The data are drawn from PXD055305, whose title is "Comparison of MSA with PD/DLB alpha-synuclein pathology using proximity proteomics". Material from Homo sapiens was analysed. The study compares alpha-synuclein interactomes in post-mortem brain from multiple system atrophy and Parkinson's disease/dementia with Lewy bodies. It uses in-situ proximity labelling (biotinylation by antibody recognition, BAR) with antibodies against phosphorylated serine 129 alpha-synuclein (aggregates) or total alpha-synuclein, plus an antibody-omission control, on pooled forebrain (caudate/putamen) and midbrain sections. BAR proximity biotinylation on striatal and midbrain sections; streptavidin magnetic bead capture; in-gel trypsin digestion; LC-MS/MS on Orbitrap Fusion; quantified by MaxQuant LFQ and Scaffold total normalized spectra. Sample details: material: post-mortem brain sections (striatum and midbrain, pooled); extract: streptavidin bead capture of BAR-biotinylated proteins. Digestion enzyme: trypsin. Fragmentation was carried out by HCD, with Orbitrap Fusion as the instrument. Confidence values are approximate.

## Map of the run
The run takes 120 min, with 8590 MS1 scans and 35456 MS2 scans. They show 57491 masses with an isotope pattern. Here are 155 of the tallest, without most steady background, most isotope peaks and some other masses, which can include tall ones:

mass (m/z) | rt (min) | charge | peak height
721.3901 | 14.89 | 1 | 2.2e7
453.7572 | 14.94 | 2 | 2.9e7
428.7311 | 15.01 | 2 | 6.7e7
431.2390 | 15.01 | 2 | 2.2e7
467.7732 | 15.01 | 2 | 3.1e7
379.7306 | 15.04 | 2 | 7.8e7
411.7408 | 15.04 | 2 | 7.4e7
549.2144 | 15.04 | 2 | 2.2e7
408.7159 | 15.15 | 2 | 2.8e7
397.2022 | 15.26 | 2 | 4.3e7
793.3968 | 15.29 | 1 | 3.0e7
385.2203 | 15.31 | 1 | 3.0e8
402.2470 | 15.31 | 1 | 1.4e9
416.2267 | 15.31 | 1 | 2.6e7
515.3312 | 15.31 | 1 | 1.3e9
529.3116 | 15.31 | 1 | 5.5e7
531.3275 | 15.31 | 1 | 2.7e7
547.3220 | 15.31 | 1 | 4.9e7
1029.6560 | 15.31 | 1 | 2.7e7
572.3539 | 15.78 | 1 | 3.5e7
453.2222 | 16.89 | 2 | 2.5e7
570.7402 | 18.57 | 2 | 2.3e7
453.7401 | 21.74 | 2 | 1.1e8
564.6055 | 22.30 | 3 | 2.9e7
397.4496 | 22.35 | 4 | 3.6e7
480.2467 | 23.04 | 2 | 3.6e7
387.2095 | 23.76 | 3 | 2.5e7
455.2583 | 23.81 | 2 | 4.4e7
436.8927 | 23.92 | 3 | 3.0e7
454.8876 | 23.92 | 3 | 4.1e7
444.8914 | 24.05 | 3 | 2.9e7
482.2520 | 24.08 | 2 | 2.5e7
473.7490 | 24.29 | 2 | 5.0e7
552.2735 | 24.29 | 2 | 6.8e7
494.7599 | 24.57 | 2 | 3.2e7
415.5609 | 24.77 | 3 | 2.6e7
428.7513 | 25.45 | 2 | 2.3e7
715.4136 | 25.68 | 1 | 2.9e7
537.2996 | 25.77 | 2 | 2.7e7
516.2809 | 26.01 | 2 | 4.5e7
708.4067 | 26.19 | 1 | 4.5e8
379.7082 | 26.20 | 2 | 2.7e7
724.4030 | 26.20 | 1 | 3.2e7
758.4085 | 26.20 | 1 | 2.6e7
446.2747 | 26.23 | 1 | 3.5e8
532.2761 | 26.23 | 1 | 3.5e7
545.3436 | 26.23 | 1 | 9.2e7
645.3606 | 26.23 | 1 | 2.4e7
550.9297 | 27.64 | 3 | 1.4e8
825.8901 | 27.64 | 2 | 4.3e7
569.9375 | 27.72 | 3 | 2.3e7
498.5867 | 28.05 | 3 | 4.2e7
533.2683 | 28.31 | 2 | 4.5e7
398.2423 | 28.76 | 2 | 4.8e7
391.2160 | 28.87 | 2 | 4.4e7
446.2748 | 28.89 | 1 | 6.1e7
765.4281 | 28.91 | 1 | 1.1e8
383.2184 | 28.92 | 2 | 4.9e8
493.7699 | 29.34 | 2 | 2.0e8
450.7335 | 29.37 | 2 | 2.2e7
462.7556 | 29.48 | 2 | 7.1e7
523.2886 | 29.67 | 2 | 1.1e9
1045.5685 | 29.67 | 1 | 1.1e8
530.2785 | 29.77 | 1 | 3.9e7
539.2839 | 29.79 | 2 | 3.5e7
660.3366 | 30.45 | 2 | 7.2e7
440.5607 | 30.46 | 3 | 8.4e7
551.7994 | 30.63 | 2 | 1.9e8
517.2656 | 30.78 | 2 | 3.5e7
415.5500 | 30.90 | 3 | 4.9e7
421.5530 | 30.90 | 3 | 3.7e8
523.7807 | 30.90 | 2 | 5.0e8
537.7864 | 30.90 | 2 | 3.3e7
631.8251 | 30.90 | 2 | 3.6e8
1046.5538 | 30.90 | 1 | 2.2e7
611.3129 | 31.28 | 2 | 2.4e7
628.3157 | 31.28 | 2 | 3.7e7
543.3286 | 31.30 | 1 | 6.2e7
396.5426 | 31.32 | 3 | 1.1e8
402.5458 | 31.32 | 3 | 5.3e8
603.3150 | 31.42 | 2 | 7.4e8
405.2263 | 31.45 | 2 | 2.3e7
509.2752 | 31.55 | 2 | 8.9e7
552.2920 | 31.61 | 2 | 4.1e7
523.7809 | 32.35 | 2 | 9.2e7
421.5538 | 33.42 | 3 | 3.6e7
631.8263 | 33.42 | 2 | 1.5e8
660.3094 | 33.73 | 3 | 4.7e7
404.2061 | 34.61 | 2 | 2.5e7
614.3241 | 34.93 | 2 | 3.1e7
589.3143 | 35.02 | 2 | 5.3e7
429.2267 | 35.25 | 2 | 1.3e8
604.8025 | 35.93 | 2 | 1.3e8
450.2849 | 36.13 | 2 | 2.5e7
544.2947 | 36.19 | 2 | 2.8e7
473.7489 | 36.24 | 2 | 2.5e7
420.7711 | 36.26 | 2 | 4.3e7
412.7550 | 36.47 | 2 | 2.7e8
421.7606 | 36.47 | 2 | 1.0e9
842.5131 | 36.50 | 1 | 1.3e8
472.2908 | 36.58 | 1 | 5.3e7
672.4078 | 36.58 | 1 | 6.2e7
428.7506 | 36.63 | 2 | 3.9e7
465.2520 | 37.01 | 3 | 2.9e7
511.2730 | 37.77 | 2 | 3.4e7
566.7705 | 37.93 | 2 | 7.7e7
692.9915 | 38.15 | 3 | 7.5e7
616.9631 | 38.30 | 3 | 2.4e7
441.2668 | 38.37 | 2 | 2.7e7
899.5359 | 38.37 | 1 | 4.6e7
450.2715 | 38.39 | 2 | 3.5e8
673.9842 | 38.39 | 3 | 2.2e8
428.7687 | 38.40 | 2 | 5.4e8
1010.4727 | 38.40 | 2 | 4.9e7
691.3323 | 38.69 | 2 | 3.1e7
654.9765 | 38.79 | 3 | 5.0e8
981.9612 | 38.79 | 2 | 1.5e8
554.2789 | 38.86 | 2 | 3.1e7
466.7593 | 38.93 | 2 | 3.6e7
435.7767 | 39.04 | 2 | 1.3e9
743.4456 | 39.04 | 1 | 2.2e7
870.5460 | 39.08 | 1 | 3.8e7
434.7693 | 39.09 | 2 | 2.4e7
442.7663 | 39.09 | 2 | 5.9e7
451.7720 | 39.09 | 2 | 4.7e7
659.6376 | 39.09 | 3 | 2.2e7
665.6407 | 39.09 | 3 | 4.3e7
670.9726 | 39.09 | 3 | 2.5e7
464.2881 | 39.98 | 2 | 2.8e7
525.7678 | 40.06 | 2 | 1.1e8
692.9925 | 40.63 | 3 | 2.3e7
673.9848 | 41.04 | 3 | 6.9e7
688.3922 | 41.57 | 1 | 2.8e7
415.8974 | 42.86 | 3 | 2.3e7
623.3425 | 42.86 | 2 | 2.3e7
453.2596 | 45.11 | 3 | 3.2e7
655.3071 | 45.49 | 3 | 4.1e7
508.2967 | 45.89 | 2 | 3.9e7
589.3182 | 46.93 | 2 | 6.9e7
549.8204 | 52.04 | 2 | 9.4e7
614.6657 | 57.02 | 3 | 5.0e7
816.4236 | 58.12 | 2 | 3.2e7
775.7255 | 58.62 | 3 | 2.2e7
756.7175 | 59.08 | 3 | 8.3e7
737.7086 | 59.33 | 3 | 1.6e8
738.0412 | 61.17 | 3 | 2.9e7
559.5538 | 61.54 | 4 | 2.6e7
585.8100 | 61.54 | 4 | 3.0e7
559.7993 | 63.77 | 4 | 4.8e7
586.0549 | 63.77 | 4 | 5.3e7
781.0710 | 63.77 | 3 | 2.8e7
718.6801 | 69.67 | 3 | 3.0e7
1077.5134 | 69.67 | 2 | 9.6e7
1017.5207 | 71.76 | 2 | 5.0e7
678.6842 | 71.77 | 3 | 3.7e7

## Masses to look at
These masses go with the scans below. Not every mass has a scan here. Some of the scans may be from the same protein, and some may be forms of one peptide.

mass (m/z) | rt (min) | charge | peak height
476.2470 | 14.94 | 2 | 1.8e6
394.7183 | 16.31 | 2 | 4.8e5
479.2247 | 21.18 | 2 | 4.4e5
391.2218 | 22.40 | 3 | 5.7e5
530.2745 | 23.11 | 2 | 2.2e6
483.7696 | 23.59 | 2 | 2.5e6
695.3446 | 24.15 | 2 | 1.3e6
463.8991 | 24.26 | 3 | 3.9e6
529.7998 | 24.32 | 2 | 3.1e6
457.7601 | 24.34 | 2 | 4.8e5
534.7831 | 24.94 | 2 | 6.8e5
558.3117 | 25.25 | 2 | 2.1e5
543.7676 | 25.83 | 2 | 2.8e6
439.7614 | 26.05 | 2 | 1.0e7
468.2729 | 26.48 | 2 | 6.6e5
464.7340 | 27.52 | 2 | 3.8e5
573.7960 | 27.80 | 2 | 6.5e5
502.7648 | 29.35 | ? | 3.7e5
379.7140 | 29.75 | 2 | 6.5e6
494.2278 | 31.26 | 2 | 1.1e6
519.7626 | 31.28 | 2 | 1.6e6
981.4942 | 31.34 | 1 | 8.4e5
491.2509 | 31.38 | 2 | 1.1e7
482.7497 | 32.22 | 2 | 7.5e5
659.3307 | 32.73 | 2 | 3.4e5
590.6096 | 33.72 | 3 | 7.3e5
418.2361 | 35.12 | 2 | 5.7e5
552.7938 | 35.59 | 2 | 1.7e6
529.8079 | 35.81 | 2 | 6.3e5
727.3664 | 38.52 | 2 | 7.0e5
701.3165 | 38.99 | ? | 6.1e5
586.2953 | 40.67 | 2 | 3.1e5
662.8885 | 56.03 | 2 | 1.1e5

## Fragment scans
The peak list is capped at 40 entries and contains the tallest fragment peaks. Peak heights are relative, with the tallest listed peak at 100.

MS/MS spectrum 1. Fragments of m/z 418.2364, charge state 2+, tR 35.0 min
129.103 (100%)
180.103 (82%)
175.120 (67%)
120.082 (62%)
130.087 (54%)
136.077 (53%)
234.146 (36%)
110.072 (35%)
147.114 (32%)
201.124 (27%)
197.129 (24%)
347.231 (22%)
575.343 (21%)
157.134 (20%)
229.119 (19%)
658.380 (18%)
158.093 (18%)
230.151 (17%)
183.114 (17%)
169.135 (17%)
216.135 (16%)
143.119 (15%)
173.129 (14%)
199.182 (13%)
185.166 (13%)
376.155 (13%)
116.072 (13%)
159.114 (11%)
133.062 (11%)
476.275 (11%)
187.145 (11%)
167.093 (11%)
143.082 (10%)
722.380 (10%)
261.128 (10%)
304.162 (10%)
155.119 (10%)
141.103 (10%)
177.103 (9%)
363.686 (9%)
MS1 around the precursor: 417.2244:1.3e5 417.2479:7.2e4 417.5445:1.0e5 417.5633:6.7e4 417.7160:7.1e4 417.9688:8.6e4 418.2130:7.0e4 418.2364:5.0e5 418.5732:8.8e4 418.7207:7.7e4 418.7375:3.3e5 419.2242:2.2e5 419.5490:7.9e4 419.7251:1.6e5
Top hit: LM(+15.99)VELSK
ID confidence: 0.70
Not ruled out: M(+15.99)LVELSK (prob. 0.15)
The fragments do not clearly separate these candidates.
Explained peaks (first sequence): 129.103 -> y1-H2O; 130.087 -> y1-NH3; 147.114 -> y1; 197.129 -> b2-CH4SO; 216.135 -> y2-H2O; 234.146 -> y2; 261.128 -> b2; 347.231 -> y3; 376.155 -> internal M(+15.99)VE; 476.275 -> y4; 575.343 -> y5; 658.380 -> y6-CH4SO; 722.380 -> y6

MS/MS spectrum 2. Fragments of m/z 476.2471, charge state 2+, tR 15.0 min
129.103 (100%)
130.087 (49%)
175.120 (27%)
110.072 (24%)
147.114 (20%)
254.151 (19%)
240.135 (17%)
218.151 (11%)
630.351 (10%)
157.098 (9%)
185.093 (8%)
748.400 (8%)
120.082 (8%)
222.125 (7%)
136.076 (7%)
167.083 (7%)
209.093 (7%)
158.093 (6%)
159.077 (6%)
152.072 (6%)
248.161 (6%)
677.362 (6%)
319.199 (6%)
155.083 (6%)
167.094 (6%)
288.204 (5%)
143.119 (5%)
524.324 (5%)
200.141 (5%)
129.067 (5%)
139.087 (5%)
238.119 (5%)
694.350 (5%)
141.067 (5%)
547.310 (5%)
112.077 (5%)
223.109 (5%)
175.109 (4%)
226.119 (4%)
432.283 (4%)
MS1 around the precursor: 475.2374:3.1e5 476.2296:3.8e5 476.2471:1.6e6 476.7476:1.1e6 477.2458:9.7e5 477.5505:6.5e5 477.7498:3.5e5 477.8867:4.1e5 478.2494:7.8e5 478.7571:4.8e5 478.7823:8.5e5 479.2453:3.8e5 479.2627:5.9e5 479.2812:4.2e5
Top hit: EKM(+15.99)DLTAK
ID confidence: 0.99
Source protein: Malate dehydrogenase, cytoplasmic (MDH1, P40925)
Explained peaks: 129.103 -> y1-H2O; 130.087 -> y1-NH3; 147.114 -> y1; 200.141 -> y2-H2O; 218.151 -> y2; 240.135 -> b2-H2O; 319.199 -> y3; 432.283 -> y4; 547.310 -> y5; 630.351 -> y6-CH4SO; 694.350 -> y6

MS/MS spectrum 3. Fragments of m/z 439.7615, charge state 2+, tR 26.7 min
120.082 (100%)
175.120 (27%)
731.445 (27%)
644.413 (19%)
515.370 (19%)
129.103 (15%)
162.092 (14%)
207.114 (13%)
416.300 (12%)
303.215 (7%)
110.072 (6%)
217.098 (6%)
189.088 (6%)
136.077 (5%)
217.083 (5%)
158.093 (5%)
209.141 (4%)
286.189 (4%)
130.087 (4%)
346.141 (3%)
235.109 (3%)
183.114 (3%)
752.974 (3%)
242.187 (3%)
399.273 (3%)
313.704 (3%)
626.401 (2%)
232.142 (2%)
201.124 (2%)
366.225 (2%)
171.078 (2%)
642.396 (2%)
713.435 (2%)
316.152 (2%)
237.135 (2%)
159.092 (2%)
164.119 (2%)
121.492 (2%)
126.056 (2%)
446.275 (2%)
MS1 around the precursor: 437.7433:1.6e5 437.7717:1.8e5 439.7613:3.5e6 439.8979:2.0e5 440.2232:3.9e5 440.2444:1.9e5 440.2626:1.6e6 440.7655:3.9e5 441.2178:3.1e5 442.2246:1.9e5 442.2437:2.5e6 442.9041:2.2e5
Top hit: FSEVLKR
ID confidence: 0.99
Source protein: Creatine kinase B-type (CKB, P12277)
Explained peaks: 120.082 -> immonium F; 158.093 -> y1-NH3; 175.120 -> y1; 189.088 -> internal SE-CO; 207.114 -> a2; 217.083 -> internal SE; 217.098 -> b2-H2O; 235.109 -> b2; 242.187 -> internal LK; 286.189 -> y2-NH3; 303.215 -> y2; 313.704 -> y5-H2O++; 316.152 -> internal SEV; 346.141 -> b3-H2O; 366.225 -> y6++; 399.273 -> y3-NH3; 416.300 -> y3; 515.370 -> y4; 626.401 -> y5-H2O; 644.413 -> y5; 713.435 -> y6-H2O; 731.445 -> y6

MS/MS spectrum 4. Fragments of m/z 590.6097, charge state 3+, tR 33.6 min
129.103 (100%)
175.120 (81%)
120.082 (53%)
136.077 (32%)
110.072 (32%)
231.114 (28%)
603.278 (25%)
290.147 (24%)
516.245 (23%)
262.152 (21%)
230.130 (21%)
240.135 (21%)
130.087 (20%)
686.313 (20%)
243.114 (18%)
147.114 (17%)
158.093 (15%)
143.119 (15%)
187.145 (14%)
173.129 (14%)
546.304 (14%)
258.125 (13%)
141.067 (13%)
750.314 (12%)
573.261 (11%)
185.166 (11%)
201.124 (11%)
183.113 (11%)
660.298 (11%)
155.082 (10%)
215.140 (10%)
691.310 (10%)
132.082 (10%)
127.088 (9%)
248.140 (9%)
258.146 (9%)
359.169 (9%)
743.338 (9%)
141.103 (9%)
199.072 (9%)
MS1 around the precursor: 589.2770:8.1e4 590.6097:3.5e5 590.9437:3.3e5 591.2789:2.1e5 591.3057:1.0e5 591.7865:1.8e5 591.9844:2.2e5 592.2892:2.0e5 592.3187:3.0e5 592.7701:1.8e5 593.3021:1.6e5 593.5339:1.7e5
Top hit: QFLSE(+57.02)TEKM(+15.99)SPEDR
ID confidence: 0.20
Not ruled out: QFLSETE(+57.02)KM(+15.99)SPEDR (prob. 0.15)
The fragments leave the site open.
Source protein: Ubiquitin carboxyl-terminal hydrolase isozyme L1 (UCHL1, P09936), if the peptide is right
Explained peaks (first sequence): 120.082 -> immonium F; 158.093 -> y1-NH3; 175.120 -> y1; 248.140 -> a2; 258.125 -> b2-H2O; 290.147 -> y2; 516.245 -> y4; 603.278 -> y5; 686.313 -> y6-CH4SO; 691.310 -> y11++; 750.314 -> y6

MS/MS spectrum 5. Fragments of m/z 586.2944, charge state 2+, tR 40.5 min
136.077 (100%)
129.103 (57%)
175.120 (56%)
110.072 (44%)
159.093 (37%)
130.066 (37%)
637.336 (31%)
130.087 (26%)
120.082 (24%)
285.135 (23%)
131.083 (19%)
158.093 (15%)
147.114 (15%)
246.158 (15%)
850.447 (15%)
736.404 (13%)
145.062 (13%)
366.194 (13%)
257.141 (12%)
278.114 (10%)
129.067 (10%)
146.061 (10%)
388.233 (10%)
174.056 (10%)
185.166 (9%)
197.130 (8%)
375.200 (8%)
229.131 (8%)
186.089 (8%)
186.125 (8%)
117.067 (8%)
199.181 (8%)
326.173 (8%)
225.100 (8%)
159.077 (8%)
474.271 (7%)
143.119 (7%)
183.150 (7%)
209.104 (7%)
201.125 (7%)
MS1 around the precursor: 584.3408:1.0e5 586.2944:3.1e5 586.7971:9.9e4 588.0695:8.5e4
Top hit: SAYNVYVAER
ID confidence: 0.98
Source protein: Transcription factor A, mitochondrial (TFAM, Q00059)
Explained peaks: 131.083 -> a2; 136.077 -> immonium Y; 158.093 -> y1-NH3; 159.077 -> b2; 175.120 -> y1; 375.200 -> y3; 474.271 -> y4; 637.336 -> y5; 736.404 -> y6; 850.447 -> y7

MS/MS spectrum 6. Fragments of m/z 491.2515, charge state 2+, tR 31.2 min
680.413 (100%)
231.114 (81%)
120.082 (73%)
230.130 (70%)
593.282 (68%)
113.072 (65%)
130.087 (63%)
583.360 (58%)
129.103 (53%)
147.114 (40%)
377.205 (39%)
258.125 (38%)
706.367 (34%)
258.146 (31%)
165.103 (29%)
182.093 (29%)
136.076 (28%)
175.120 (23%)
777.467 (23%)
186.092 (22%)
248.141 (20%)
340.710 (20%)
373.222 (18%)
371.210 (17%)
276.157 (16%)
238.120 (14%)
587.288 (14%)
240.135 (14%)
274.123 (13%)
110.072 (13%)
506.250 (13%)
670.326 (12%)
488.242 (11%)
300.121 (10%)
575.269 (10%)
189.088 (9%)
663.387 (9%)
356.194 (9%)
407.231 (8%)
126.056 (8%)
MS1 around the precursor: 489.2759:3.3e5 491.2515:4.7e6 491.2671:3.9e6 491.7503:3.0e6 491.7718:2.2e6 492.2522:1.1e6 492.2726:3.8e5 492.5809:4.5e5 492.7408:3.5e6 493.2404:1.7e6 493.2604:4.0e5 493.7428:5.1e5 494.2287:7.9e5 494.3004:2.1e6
Top hit: QFLSETEK
ID confidence: 0.99
Source protein: Ubiquitin carboxyl-terminal hydrolase isozyme L1 (UCHL1, P09936)
Explained peaks: 120.082 -> immonium F; 129.103 -> y1-H2O; 130.087 -> y1-NH3; 147.114 -> y1; 248.141 -> a2; 258.125 -> b2-H2O; 258.146 -> y2-H2O; 276.157 -> y2; 371.210 -> b3-H2O; 377.205 -> y3; 488.242 -> y4-H2O; 506.250 -> y4; 575.269 -> y5-H2O; 587.288 -> b5-H2O; 593.282 -> y5; 706.367 -> y6

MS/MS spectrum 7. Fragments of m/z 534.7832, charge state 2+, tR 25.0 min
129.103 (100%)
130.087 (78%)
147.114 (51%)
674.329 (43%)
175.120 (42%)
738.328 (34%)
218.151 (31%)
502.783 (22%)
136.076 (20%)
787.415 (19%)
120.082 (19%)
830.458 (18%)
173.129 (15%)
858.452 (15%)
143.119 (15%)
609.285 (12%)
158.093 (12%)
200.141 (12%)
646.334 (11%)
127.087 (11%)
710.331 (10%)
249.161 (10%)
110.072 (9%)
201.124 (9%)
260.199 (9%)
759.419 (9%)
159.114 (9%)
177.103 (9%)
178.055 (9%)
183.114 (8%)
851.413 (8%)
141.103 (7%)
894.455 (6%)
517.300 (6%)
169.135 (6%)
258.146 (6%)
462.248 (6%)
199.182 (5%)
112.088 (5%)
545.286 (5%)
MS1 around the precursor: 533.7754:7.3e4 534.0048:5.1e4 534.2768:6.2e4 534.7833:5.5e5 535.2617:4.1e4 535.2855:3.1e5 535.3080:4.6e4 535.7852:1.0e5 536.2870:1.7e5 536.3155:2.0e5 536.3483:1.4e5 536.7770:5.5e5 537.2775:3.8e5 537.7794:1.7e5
Top hit: (+57.02)-RFTM(+15.99)ELAK
ID confidence: 0.70
Source protein: Glutamate dehydrogenase 1, mitochondrial (GLUD1, P00367) (or a close relative), if the peptide is right
Explained peaks: 112.088 -> immonium R-NH3; 120.082 -> immonium F; 129.103 -> y1-H2O; 130.087 -> y1-NH3; 147.114 -> y1; 200.141 -> y2-H2O; 201.124 -> y2-NH3; 218.151 -> y2; 462.248 -> b3; 502.783 -> precursor-CH4SO++; 545.286 -> b4-CH4SO; 609.285 -> b4; 674.329 -> b5-CH4SO; 710.331 -> a5; 738.328 -> b5; 787.415 -> b6-CH4SO; 851.413 -> b6; 858.452 -> b7-CH4SO

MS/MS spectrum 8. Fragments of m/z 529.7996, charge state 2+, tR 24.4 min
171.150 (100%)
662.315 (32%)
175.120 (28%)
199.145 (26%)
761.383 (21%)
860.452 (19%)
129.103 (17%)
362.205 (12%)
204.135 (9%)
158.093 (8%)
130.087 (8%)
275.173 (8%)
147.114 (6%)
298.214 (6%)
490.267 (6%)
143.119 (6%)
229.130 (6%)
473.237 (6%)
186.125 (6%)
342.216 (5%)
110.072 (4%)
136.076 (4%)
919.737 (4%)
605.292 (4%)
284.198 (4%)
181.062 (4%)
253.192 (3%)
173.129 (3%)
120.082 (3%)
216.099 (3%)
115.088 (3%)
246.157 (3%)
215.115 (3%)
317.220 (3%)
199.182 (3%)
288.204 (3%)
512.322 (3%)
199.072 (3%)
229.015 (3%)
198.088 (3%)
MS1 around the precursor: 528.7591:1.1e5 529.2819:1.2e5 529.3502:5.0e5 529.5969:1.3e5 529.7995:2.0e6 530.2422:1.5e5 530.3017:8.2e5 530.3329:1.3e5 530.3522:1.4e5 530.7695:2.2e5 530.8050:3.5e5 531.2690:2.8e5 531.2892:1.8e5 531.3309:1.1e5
Top hit: VVVVGDQSAGK
ID confidence: 0.99
Source protein: Dynamin-like GTPase OPA1, mitochondrial (OPA1, O60313)
Explained peaks: 129.103 -> y1-H2O; 130.087 -> y1-NH3; 147.114 -> y1; 171.150 -> a2; 186.125 -> y2-H2O; 198.088 -> internal QS-H2O; 199.145 -> b2; 204.135 -> y2; 216.099 -> internal QS; 275.173 -> y3; 298.214 -> b3; 362.205 -> y4; 473.237 -> y5-NH3; 490.267 -> y5; 605.292 -> y6; 662.315 -> y7; 761.383 -> y8; 860.452 -> y9

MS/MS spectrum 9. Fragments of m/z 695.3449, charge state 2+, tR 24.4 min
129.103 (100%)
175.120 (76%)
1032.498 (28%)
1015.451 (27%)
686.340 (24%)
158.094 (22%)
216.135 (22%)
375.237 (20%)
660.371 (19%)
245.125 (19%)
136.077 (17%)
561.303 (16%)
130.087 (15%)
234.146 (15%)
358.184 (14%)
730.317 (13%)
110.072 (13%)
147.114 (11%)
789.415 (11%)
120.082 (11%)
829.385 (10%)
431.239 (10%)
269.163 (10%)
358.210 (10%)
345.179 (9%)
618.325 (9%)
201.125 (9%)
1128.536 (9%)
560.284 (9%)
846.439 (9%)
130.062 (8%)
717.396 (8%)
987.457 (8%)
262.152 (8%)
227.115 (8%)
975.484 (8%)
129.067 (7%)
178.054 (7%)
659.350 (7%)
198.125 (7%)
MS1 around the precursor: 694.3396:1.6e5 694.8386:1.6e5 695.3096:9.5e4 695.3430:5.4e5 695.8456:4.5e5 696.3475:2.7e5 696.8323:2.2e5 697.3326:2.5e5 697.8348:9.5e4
Top hit: GGSRGE(+57.02)EVGELSR
ID confidence: 0.40
Not ruled out: GGSRGEE(+57.02)VGELSR (prob. 0.35)
The fragments leave the site open.
Source protein: 2',3'-cyclic-nucleotide 3'-phosphodiesterase (CNP, P09543), if the peptide is right
Explained peaks (first sequence): 158.094 -> y1-NH3; 175.120 -> y1; 201.125 -> internal LS; 245.125 -> y2-NH3; 262.152 -> y2; 358.184 -> b4; 358.210 -> y3-NH3; 375.237 -> y3; 561.303 -> y5; 660.371 -> y6; 686.340 -> precursor-H2O++; 730.317 -> b7; 789.415 -> y7; 829.385 -> b8; 975.484 -> y8; 987.457 -> a10; 1015.451 -> b10; 1032.498 -> y9; 1128.536 -> b11

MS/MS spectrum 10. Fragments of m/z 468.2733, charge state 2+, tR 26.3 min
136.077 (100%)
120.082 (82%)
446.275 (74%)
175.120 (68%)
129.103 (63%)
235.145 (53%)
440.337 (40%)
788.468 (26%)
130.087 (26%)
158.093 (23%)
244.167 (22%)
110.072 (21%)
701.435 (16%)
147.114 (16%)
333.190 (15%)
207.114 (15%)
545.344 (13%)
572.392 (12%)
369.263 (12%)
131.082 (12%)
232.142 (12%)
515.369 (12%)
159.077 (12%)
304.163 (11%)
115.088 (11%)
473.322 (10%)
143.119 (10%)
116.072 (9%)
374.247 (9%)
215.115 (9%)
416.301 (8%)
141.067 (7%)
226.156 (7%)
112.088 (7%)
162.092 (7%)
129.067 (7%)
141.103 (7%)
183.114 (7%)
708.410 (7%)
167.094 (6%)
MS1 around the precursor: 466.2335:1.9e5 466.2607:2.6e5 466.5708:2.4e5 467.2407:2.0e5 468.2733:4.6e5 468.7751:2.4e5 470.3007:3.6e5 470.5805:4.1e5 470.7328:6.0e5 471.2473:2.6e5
Relative to scan 3, the neutral mass is about 57.02 Da heavier. The peaks in common include scan 3's y1, y3 and y4. Shifted by that mass: that scan's y5 to 701.435, y6 to 788.468.
Top hit: FSE(+57.02)VLKR
ID confidence: 0.55
Not ruled out: FSEVLK(+57.02)R (prob. 0.20)
The fragments leave the site open.
Source protein: Creatine kinase B-type (CKB, P12277), if the peptide is right
Explained peaks (first sequence): 112.088 -> immonium R-NH3; 120.082 -> immonium F; 158.093 -> y1-NH3; 175.120 -> y1; 207.114 -> a2; 416.301 -> y3; 515.369 -> y4; 701.435 -> y5; 788.468 -> y6

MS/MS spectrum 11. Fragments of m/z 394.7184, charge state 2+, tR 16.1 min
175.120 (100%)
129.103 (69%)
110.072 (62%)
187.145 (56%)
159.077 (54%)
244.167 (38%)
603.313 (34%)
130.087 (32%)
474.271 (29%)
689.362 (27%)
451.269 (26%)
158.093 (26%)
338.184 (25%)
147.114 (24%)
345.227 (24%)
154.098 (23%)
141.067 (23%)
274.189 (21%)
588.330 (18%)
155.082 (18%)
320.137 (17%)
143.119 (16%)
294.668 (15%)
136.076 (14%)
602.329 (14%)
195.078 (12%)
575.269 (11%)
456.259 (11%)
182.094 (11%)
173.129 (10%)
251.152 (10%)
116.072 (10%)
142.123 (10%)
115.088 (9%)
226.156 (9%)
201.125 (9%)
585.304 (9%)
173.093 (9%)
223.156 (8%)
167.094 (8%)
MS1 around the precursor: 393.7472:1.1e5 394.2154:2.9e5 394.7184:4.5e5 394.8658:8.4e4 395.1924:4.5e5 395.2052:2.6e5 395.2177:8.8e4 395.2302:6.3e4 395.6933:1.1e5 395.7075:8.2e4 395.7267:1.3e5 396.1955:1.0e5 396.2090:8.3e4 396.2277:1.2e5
Top hit: VSAQEVR
ID confidence: 0.70
Explained peaks: 158.093 -> y1-NH3; 175.120 -> y1; 274.189 -> y2; 585.304 -> y5-NH3; 602.329 -> y5; 689.362 -> y6

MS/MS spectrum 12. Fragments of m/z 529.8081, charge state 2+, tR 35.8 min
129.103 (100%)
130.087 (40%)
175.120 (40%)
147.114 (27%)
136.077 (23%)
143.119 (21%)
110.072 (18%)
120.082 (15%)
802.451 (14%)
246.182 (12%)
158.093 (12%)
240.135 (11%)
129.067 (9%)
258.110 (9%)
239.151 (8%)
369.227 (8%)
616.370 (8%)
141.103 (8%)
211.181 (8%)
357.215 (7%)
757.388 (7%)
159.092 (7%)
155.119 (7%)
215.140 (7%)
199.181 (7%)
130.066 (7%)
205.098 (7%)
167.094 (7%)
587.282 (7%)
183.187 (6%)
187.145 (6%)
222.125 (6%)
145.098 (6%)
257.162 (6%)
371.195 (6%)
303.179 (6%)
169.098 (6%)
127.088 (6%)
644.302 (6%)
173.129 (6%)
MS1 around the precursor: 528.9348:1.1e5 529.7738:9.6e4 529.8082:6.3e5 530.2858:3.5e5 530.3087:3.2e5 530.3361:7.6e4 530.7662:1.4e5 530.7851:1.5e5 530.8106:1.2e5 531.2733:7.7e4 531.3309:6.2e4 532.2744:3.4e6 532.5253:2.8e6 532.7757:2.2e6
Top hit: KQWLQEVK
ID confidence: 0.99
Source protein: Aspartate aminotransferase, mitochondrial (GOT2, P00505)
Explained peaks: 129.103 -> y1-H2O; 130.087 -> y1-NH3; 147.114 -> y1; 159.092 -> immonium W; 239.151 -> b2-H2O; 240.135 -> b2-NH3; 246.182 -> y2; 257.162 -> b2; 357.215 -> y3-H2O; 371.195 -> internal LQE; 616.370 -> y5; 802.451 -> y6

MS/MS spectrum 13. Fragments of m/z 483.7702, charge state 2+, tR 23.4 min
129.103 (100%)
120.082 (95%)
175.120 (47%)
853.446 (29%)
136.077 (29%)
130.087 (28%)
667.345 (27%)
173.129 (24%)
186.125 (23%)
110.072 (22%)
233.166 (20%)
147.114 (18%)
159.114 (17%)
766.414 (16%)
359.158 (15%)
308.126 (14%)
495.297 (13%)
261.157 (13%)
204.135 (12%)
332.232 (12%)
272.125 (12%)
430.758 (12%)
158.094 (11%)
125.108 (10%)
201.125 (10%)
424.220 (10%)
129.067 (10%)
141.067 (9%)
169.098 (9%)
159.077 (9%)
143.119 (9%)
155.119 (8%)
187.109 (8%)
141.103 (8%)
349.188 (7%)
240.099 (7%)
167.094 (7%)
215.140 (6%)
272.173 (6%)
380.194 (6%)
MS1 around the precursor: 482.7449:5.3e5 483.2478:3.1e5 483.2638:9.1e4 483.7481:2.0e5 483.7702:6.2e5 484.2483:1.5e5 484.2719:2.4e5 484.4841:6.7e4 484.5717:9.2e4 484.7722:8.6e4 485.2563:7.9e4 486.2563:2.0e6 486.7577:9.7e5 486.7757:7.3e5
Top hit: LSVD(+57.02)YGKK
ID confidence: 0.70
Source protein: Tubulin alpha-1A chain (TUBA1A, Q71U36) (or a close relative), if the peptide is right
Explained peaks: 129.103 -> y1-H2O; 130.087 -> y1-NH3; 136.077 -> immonium Y; 147.114 -> y1; 173.129 -> a2; 201.125 -> b2; 332.232 -> y3; 349.188 -> internal YGK; 359.158 -> internal SVD(+57.02); 495.297 -> y4; 667.345 -> y5; 766.414 -> y6; 853.446 -> y7

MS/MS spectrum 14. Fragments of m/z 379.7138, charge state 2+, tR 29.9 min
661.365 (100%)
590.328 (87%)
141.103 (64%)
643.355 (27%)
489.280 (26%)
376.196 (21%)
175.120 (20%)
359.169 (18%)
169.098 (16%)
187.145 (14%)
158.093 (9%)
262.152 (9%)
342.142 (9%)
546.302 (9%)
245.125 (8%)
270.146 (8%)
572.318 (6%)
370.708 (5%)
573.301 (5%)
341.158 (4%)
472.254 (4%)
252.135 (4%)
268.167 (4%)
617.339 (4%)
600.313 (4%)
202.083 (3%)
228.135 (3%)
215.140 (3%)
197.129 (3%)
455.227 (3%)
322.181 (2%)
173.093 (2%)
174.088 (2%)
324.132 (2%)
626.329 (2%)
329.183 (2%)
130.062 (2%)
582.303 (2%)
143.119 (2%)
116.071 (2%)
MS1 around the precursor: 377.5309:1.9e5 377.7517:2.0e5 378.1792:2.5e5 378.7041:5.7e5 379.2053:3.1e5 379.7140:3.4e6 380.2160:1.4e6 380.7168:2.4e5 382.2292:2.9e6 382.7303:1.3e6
Top hit: PATEGKR
ID confidence: 0.30
Not ruled out: NITAPSR (prob. 0.10)
The fragments do not clearly separate these candidates.
Explained peaks (first sequence): 141.103 -> a2; 158.093 -> y1-NH3; 169.098 -> b2; 173.093 -> internal AT; 175.120 -> y1; 252.135 -> b3-H2O; 270.146 -> b3; 322.181 -> y6-H2O++; 370.708 -> precursor-H2O++; 472.254 -> y4-NH3; 489.280 -> y4; 572.318 -> y5-H2O; 573.301 -> y5-NH3; 590.328 -> y5; 643.355 -> y6-H2O; 661.365 -> y6

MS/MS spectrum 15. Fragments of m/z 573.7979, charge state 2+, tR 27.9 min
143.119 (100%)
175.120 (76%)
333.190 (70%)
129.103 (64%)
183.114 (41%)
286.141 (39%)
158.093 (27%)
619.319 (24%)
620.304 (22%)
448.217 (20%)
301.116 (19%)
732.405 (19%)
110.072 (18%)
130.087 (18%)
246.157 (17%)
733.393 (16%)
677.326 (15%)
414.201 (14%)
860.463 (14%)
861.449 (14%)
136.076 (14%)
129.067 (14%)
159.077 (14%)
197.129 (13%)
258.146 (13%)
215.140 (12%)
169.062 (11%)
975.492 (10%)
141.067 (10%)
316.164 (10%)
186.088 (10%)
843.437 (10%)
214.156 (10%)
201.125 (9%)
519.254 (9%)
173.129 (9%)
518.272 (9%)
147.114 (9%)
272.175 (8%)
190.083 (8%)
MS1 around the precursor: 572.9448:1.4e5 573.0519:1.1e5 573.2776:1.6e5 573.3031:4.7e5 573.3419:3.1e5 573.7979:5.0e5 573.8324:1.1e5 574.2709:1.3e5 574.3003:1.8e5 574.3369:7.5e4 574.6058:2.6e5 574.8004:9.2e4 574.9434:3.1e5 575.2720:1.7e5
Top hit: no reliable match

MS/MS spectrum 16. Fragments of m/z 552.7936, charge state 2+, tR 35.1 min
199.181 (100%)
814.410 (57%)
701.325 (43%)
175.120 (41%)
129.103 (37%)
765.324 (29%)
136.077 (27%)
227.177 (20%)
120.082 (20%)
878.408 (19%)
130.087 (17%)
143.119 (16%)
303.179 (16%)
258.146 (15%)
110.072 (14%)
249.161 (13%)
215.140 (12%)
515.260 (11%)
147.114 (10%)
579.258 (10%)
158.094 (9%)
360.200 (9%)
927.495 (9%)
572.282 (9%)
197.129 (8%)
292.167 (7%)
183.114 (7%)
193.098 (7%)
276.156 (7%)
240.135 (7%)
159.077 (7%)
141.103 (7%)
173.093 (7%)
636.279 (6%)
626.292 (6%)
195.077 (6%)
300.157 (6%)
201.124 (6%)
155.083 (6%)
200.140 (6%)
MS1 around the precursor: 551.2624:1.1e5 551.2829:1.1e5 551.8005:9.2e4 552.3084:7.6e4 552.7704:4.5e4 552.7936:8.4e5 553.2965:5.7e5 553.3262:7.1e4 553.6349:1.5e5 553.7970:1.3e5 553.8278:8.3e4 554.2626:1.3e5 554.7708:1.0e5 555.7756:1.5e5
Top hit: LLIE(+57.02)M(+15.99)EQR
ID confidence: 0.40
Not ruled out: LLIEM(+15.99)E(+57.02)QR (prob. 0.30)
The fragments leave the site open.
Source protein: Creatine kinase B-type (CKB, P12277), if the peptide is right
Explained peaks (first sequence): 158.094 -> y1-NH3; 175.120 -> y1; 199.181 -> a2; 227.177 -> b2; 303.179 -> y2; 515.260 -> y4-CH4SO; 579.258 -> y4; 701.325 -> y5-CH4SO; 765.324 -> y5; 814.410 -> y6-CH4SO; 878.408 -> y6; 927.495 -> y7-CH4SO

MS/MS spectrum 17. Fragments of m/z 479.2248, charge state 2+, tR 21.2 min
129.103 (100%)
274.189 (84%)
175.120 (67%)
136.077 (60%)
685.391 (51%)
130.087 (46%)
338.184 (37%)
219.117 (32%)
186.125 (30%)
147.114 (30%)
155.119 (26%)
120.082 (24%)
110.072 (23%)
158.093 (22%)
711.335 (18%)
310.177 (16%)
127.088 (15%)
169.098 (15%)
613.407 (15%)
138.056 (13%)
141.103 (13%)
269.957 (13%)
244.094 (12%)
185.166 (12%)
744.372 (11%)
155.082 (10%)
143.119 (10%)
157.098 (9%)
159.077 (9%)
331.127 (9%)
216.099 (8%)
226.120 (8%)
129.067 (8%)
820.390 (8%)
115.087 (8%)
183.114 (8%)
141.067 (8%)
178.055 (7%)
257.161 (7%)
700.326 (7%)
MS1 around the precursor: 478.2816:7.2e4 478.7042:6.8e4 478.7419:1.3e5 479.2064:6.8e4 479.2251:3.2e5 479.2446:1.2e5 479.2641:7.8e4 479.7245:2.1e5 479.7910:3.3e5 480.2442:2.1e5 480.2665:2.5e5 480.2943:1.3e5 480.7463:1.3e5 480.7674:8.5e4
Top hit: M(+15.99)VSAD(+57.02)AYK
ID confidence: 0.35
Source protein: 2',3'-cyclic-nucleotide 3'-phosphodiesterase (CNP, P09543), if the peptide is right
Explained peaks: 129.103 -> y1-H2O; 130.087 -> y1-NH3; 136.077 -> immonium Y; 147.114 -> y1; 183.114 -> b2-CH4SO; 219.117 -> a2; 310.177 -> y2; 331.127 -> internal SAD(+57.02); 711.335 -> y6

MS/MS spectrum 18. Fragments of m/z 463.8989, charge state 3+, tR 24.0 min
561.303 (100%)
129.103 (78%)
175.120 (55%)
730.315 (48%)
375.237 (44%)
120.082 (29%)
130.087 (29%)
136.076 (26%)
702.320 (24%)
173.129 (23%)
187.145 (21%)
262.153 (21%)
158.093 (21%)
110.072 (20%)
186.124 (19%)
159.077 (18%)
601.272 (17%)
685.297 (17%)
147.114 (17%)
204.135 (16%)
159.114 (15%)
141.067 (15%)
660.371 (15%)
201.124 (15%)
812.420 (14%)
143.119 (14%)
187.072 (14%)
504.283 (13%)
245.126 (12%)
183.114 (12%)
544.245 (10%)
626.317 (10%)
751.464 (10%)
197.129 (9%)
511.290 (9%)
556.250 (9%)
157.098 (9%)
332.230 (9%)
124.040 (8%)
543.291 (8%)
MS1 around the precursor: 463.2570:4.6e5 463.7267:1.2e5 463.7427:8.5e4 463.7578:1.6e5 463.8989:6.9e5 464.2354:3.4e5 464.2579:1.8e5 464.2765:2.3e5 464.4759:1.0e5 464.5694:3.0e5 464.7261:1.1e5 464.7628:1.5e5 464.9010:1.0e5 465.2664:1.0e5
Top hit: (+57.02)-GGSRGEEVGELSR
ID confidence: 0.60
Not ruled out: GGSRGE(+57.02)EVGELSR (prob. 0.10)
The fragments leave the site open.
Source protein: 2',3'-cyclic-nucleotide 3'-phosphodiesterase (CNP, P09543), if the peptide is right
Explained peaks (first sequence): 129.103 -> internal VG-CO; 157.098 -> internal VG; 158.093 -> y1-NH3; 159.077 -> internal GE-CO; 173.129 -> internal LS-CO; 175.120 -> y1; 183.114 -> internal LS-H2O; 187.072 -> internal GE; 201.124 -> internal LS; 245.126 -> y2-NH3; 262.153 -> y2; 375.237 -> y3; 504.283 -> y4; 543.291 -> y5-H2O; 561.303 -> y5; 601.272 -> b6; 660.371 -> y6; 702.320 -> a7; 730.315 -> b7

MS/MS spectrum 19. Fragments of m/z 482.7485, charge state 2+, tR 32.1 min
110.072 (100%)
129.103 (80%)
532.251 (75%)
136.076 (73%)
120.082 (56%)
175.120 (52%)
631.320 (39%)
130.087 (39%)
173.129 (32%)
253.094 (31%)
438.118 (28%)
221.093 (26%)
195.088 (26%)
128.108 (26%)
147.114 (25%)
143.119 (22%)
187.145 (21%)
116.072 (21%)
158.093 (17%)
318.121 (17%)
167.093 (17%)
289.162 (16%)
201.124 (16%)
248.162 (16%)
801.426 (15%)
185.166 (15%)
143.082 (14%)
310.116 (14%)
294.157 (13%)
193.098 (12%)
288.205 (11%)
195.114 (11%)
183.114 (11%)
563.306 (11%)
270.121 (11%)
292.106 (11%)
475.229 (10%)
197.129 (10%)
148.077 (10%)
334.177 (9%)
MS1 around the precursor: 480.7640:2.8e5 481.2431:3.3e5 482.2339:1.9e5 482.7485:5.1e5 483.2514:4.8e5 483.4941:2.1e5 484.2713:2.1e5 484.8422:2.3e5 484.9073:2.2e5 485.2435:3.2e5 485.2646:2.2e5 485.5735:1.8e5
Top hit: YGLVGGEGGR
ID confidence: 0.99
Source protein: Tenascin-R (TNR, Q92752)
Explained peaks: 136.076 -> immonium Y; 158.093 -> y1-NH3; 175.120 -> y1; 193.098 -> a2; 221.093 -> b2; 289.162 -> y3; 334.177 -> b3; 475.229 -> y5; 532.251 -> y6; 631.320 -> y7; 801.426 -> y9

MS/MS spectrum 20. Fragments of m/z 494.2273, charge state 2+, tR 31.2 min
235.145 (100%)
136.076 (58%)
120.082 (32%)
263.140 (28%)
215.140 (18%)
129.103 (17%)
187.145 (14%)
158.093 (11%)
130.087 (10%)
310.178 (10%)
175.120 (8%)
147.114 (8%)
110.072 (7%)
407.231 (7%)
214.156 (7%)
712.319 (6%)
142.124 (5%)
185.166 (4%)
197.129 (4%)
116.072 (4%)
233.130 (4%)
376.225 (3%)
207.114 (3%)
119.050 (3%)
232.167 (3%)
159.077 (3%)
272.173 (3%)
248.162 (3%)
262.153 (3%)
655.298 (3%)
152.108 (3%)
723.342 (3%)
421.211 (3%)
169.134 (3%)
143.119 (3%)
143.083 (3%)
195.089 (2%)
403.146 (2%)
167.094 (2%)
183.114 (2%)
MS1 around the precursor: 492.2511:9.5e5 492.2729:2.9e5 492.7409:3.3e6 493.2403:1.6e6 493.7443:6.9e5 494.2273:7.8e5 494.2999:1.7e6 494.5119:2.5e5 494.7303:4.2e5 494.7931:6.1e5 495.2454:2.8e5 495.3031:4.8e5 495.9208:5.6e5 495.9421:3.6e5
Top hit: GAFSE(+57.02)EYK
ID confidence: 0.20
Not ruled out: (+57.02)-GAFSEEYK (prob. 0.10); GAFSEE(+57.02)YK (prob. 0.05)
The fragments leave the site open.
Source protein: 2',3'-cyclic-nucleotide 3'-phosphodiesterase (CNP, P09543), if the peptide is right
Explained peaks (first sequence): 120.082 -> immonium F; 129.103 -> y1-H2O; 130.087 -> y1-NH3; 136.076 -> immonium Y; 147.114 -> y1; 310.178 -> y2; 403.146 -> internal SE(+57.02)E; 421.211 -> y3-H2O; 712.319 -> y5

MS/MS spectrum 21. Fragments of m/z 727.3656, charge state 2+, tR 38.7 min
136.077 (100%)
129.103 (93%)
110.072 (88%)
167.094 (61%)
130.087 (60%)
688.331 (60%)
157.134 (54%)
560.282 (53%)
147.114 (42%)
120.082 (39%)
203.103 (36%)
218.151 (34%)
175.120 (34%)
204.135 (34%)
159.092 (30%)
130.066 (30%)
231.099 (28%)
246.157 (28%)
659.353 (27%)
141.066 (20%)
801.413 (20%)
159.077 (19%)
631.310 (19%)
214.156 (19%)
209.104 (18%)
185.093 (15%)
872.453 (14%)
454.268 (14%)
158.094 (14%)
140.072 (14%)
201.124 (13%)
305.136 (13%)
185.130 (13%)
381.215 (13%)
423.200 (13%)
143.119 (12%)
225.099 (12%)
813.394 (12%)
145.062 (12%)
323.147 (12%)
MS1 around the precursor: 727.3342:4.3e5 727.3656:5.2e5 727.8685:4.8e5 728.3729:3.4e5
Top hit: LD(+57.02)HKFDLM(+15.99)YAK
ID confidence: 0.30
Not ruled out: LDH(+57.02)KFDLM(+15.99)YAK (prob. 0.25); (+57.02)-LDHKFDLM(+15.99)YAK (prob. 0.20)
The fragments leave the site open.
Source protein: Tubulin alpha-1A chain (TUBA1A, Q71U36) (or a close relative), if the peptide is right
Explained peaks (first sequence): 110.072 -> immonium H; 120.082 -> immonium F; 129.103 -> y1-H2O; 130.087 -> y1-NH3; 136.077 -> immonium Y; 147.114 -> y1; 201.124 -> y2-NH3; 218.151 -> y2; 381.215 -> y3; 423.200 -> b3; 813.394 -> b6

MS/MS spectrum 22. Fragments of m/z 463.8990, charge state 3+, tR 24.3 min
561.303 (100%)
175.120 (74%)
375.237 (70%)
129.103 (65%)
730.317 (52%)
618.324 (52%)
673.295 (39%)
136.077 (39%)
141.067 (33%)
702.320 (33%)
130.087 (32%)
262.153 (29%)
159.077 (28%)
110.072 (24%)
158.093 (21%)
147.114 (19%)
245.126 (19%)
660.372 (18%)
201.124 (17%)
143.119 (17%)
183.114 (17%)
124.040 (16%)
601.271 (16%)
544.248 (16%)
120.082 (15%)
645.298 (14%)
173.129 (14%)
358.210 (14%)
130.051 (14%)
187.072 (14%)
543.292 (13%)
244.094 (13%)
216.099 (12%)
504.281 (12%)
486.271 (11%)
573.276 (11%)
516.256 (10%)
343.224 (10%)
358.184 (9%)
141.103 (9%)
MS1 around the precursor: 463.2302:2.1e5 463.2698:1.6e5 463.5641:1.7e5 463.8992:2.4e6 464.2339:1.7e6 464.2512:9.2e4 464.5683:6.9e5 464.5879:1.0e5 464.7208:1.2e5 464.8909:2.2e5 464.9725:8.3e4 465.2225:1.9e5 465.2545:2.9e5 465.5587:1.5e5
Top hit: GGSRGE(+57.02)EVGELSR
ID confidence: 0.30
Not ruled out: GGSRGEE(+57.02)VGELSR (prob. 0.25); (+57.02)-GGSRGEEVGELSR (prob. 0.20)
The fragments leave the site open.
Source protein: 2',3'-cyclic-nucleotide 3'-phosphodiesterase (CNP, P09543), if the peptide is right
Explained peaks (first sequence): 158.093 -> y1-NH3; 159.077 -> internal GE-CO; 173.129 -> internal LS-CO; 175.120 -> y1; 183.114 -> internal LS-H2O; 187.072 -> internal GE; 201.124 -> internal LS; 216.099 -> internal GE(+57.02)-CO; 244.094 -> internal GE(+57.02); 245.126 -> y2-NH3; 262.153 -> y2; 358.184 -> b4; 358.210 -> y3-NH3; 375.237 -> y3; 486.271 -> y4-H2O; 504.281 -> y4; 543.292 -> y5-H2O; 561.303 -> y5; 573.276 -> a6; 601.271 -> b6; 660.372 -> y6; 702.320 -> a7; 730.317 -> b7

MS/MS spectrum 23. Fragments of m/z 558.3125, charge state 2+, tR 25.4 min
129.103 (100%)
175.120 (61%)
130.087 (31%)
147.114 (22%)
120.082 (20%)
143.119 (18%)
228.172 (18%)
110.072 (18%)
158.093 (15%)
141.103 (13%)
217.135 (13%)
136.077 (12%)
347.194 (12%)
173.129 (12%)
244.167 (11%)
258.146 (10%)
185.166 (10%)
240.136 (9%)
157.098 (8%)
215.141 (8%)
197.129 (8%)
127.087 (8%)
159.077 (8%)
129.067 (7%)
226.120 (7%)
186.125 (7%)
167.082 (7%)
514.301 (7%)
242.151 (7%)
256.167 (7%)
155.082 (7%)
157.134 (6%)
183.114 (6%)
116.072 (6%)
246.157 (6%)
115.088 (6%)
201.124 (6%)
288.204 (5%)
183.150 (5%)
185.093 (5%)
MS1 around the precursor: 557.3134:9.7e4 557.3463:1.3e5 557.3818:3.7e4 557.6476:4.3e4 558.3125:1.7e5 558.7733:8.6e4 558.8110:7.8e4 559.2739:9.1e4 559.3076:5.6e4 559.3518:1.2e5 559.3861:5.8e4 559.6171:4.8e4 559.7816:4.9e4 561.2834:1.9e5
Top hit: none found

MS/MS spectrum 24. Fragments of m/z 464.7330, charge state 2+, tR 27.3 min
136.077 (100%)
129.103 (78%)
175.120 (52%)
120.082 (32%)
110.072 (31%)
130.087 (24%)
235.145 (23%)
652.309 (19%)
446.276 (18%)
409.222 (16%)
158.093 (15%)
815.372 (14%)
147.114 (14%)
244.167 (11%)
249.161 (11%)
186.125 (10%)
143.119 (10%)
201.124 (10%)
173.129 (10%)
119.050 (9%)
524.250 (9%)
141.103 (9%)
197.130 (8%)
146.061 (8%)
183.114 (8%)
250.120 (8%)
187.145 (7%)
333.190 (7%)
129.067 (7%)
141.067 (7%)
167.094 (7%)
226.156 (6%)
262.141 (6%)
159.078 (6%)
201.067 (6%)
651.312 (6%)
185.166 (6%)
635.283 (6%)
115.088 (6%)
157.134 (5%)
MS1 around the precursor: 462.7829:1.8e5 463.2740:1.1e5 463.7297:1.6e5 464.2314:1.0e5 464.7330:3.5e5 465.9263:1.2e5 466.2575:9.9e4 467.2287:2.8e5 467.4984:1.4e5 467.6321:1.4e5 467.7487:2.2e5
Top hit: IYQDAYR
ID confidence: 0.95
Source protein: Transcription factor A, mitochondrial (TFAM, Q00059)
Explained peaks: 136.077 -> immonium Y; 158.093 -> y1-NH3; 175.120 -> y1; 249.161 -> a2; 409.222 -> y3; 524.250 -> y4; 635.283 -> y5-NH3; 652.309 -> y5; 815.372 -> y6

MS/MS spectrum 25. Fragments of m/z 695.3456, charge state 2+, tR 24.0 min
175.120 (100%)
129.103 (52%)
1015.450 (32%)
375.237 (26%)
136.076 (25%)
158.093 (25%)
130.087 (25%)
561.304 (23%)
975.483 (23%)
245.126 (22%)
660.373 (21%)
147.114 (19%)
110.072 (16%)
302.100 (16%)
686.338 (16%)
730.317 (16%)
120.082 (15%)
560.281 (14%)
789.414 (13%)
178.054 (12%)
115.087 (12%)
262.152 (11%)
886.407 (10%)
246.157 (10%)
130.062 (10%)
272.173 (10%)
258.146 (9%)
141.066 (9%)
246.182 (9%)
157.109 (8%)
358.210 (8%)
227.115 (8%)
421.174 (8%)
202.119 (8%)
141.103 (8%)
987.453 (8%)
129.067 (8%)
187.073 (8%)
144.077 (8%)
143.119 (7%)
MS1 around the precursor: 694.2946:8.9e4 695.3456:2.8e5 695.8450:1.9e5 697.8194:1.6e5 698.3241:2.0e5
Top hit: (+57.02)-GGSRGEEVGELSR
ID confidence: 0.70
Source protein: 2',3'-cyclic-nucleotide 3'-phosphodiesterase (CNP, P09543), if the peptide is right
Explained peaks: 144.077 -> a2; 157.109 -> y1-H2O; 158.093 -> y1-NH3; 175.120 -> y1; 187.073 -> internal GE; 245.126 -> y2-NH3; 262.152 -> y2; 358.210 -> y3-NH3; 375.237 -> y3; 561.304 -> y5; 660.373 -> y6; 686.338 -> precursor-H2O++; 730.317 -> b7; 789.414 -> y7; 886.407 -> b9; 975.483 -> y9; 987.453 -> a10; 1015.450 -> b10

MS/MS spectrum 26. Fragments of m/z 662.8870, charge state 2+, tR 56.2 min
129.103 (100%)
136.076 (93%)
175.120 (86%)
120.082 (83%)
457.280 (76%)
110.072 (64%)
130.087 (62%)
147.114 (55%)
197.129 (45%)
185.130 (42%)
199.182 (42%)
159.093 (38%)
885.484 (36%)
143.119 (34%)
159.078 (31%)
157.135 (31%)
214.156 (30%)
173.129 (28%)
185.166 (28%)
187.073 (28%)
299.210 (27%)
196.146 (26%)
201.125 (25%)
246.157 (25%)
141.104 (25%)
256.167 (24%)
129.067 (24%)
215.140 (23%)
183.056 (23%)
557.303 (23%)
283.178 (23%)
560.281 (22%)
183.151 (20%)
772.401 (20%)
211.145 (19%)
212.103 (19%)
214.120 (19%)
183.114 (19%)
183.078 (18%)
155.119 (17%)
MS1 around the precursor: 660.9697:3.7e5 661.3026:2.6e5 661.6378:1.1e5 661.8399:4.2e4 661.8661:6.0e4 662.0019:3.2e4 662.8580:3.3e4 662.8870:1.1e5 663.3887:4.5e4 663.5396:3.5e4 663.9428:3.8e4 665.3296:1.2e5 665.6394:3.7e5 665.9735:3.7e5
Top hit: IAAAILNTPD(+57.02)LR
ID confidence: 0.70
Source protein: Aspartate aminotransferase, mitochondrial (GOT2, P00505), if the peptide is right
Explained peaks: 157.135 -> a2; 175.120 -> y1; 185.130 -> b2; 256.167 -> b3; 557.303 -> y4; 772.401 -> y6; 885.484 -> y7

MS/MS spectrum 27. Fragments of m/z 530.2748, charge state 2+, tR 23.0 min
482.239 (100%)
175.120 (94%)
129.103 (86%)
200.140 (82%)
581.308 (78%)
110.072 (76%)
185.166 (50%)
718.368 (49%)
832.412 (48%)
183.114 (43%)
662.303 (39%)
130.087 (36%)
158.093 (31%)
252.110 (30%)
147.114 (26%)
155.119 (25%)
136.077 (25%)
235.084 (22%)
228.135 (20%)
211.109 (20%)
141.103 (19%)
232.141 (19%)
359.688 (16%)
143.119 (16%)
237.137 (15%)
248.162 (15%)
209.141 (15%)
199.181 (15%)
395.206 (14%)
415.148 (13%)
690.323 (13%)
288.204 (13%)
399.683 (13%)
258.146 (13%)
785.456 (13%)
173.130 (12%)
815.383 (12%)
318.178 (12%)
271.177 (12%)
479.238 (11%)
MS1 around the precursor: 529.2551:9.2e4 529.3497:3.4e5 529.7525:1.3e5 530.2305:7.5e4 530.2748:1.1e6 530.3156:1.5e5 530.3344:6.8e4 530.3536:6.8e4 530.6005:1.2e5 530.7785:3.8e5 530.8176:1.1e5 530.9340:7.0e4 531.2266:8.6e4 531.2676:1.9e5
Top hit: NLNHVSYGR
ID confidence: 0.99
Source protein: Glutamate dehydrogenase 1, mitochondrial (GLUD1, P00367) (or a close relative)
Explained peaks: 110.072 -> immonium H; 136.077 -> immonium Y; 158.093 -> y1-NH3; 175.120 -> y1; 200.140 -> a2; 209.141 -> internal HV-CO; 211.109 -> b2-NH3; 228.135 -> b2; 232.141 -> y2; 237.137 -> internal HV; 252.110 -> internal NH; 359.688 -> y6++; 395.206 -> y3; 479.238 -> b4; 482.239 -> y4; 581.308 -> y5; 718.368 -> y6; 815.383 -> y7-NH3; 832.412 -> y7

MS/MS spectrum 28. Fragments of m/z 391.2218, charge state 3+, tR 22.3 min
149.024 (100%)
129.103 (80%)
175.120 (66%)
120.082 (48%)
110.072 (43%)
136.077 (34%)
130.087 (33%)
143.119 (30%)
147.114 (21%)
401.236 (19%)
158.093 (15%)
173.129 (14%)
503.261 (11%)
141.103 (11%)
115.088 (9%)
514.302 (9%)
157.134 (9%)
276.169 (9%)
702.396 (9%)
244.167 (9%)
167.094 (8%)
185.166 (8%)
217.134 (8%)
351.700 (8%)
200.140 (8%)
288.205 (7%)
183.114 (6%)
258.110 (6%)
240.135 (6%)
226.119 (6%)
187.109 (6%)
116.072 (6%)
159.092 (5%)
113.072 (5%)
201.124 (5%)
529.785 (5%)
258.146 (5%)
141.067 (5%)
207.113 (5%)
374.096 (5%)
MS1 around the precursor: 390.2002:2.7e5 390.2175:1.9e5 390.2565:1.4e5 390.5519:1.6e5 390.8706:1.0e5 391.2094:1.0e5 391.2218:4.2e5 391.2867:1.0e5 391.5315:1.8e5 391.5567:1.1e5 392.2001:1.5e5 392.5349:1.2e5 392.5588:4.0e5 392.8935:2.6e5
Top hit: LAADVGK(+14.02)AGAER
ID confidence: 0.40
Source protein: ADP/ATP translocase 2 (SLC25A5, P05141), if the peptide is right
Explained peaks: 157.134 -> a2; 158.093 -> y1-NH3; 175.120 -> y1; 258.110 -> internal AAD; 351.700 -> y7++; 401.236 -> y8++; 503.261 -> y5; 529.785 -> y11++; 702.396 -> y7

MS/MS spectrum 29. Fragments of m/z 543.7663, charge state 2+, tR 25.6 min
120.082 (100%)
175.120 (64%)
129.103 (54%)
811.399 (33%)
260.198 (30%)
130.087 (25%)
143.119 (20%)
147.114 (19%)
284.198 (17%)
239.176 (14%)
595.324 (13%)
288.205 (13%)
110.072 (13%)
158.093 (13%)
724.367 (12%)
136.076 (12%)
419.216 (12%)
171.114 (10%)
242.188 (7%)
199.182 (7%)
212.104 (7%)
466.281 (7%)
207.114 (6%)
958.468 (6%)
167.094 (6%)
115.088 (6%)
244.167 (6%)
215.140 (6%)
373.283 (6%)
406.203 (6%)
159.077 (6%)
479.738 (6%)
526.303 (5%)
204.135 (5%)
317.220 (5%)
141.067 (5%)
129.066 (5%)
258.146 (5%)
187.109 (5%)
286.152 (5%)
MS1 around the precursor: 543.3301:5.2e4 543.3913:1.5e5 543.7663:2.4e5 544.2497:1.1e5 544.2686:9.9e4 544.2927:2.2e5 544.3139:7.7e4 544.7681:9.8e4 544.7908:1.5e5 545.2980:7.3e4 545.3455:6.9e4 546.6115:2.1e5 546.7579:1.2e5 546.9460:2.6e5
Top hit: GAFSEEYKR
ID confidence: 0.99
Source protein: 2',3'-cyclic-nucleotide 3'-phosphodiesterase (CNP, P09543)
Explained peaks: 120.082 -> immonium F; 129.066 -> b2; 136.076 -> immonium Y; 158.093 -> y1-NH3; 175.120 -> y1; 406.203 -> y6++; 466.281 -> y3; 479.738 -> y7++; 595.324 -> y4; 724.367 -> y5; 811.399 -> y6; 958.468 -> y7

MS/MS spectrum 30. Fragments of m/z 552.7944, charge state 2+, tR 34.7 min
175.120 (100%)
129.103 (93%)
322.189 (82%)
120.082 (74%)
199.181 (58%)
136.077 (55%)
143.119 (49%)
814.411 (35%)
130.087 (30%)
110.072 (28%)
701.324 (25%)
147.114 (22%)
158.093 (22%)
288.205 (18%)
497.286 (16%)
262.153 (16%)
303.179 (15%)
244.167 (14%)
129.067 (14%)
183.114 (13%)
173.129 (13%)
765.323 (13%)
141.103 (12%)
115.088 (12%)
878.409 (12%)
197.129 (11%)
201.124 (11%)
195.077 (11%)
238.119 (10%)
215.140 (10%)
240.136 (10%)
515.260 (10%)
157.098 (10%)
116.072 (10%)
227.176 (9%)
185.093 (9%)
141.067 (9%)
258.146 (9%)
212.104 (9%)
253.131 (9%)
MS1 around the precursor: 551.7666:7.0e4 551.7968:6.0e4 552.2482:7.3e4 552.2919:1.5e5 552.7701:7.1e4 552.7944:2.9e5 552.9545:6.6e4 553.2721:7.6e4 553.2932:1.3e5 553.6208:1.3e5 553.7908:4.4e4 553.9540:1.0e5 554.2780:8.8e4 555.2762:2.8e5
Top hit: LLIE(+57.02)M(+15.99)EQR
ID confidence: 0.35
Not ruled out: LLIEM(+15.99)E(+57.02)QR (prob. 0.30)
The fragments leave the site open.
Source protein: Creatine kinase B-type (CKB, P12277), if the peptide is right
Explained peaks (first sequence): 158.093 -> y1-NH3; 175.120 -> y1; 199.181 -> a2; 227.176 -> b2; 303.179 -> y2; 515.260 -> y4-CH4SO; 701.324 -> y5-CH4SO; 765.323 -> y5; 814.411 -> y6-CH4SO; 878.409 -> y6

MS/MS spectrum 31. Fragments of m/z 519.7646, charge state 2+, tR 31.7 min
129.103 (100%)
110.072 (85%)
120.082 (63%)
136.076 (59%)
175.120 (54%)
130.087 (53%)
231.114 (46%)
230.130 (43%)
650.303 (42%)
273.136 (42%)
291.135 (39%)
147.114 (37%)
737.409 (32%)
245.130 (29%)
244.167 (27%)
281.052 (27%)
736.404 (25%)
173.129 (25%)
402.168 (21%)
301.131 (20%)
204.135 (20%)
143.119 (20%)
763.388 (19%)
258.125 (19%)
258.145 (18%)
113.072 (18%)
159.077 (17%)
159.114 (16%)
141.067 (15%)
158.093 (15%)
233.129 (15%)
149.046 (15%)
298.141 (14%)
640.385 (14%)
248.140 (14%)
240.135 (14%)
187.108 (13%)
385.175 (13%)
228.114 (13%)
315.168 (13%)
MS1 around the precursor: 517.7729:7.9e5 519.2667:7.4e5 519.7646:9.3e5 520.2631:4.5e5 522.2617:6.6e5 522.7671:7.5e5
Top hit: QFLSE(+57.02)TEK
ID confidence: 0.20
Not ruled out: QFLSETE(+57.02)K (prob. 0.15)
The fragments leave the site open.
Source protein: Ubiquitin carboxyl-terminal hydrolase isozyme L1 (UCHL1, P09936), if the peptide is right
Explained peaks (first sequence): 120.082 -> immonium F; 129.103 -> y1-H2O; 130.087 -> y1-NH3; 147.114 -> y1; 248.140 -> a2; 258.125 -> b2-H2O; 258.145 -> y2-H2O; 273.136 -> y4-H2O++; 650.303 -> y5; 763.388 -> y6

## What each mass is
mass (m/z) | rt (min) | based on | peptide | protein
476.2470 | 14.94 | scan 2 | EKM(+15.99)DLTAK | MDH1
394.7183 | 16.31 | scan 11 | VSAQEVR (uncertain) | -
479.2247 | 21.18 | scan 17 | M(+15.99)VSAD(+57.02)AYK (only a guess) | CNP, if the peptide is right
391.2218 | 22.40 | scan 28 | LAADVGK(+14.02)AGAER (only a guess) | SLC25A5, if the peptide is right
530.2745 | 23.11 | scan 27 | NLNHVSYGR | GLUD1 (or a close relative)
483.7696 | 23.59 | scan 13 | LSVD(+57.02)YGKK (uncertain) | TUBA1A (or a close relative), if the peptide is right
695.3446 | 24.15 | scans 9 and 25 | (+57.02)-GGSRGEEVGELSR (uncertain) | CNP, if the peptide is right
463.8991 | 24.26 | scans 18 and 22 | (+57.02)-GGSRGEEVGELSR (uncertain) | CNP, if the peptide is right
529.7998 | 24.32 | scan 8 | VVVVGDQSAGK | OPA1
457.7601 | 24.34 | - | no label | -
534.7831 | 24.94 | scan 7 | (+57.02)-RFTM(+15.99)ELAK (uncertain) | GLUD1 (or a close relative), if the peptide is right
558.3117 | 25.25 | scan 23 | no label | -
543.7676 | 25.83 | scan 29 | GAFSEEYKR | CNP
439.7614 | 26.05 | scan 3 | FSEVLKR | CKB
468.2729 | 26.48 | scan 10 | FSE(+57.02)VLKR (uncertain) | CKB, if the peptide is right
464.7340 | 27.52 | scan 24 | IYQDAYR | TFAM
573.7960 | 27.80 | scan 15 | no label | -
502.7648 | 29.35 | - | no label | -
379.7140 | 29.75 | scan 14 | PATEGKR (only a guess) | -
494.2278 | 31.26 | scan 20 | GAFSE(+57.02)EYK (only a guess) | CNP, if the peptide is right
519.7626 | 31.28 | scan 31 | QFLSE(+57.02)TEK (only a guess) | UCHL1, if the peptide is right
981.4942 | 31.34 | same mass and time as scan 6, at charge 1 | QFLSETEK | UCHL1
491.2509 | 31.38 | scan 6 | QFLSETEK | UCHL1
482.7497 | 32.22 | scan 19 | YGLVGGEGGR | TNR
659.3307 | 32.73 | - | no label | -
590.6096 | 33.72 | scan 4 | QFLSE(+57.02)TEKM(+15.99)SPEDR (only a guess) | UCHL1, if the peptide is right
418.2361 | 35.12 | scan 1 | LM(+15.99)VELSK (uncertain) | -
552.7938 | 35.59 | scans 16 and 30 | LLIE(+57.02)M(+15.99)EQR (only a guess) | CKB, if the peptide is right
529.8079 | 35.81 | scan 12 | KQWLQEVK | GOT2
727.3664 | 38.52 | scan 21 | LD(+57.02)HKFDLM(+15.99)YAK (only a guess) | TUBA1A (or a close relative), if the peptide is right
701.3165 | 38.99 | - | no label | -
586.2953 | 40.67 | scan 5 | SAYNVYVAER | TFAM
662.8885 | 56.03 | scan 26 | IAAAILNTPD(+57.02)LR (uncertain) | GOT2, if the peptide is right

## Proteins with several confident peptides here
- Scans 5 and 24: 2 peptides of Transcription factor A, mitochondrial (TFAM, Q00059). These scans cover residues 98-104 and 160-169 of its 246 residues.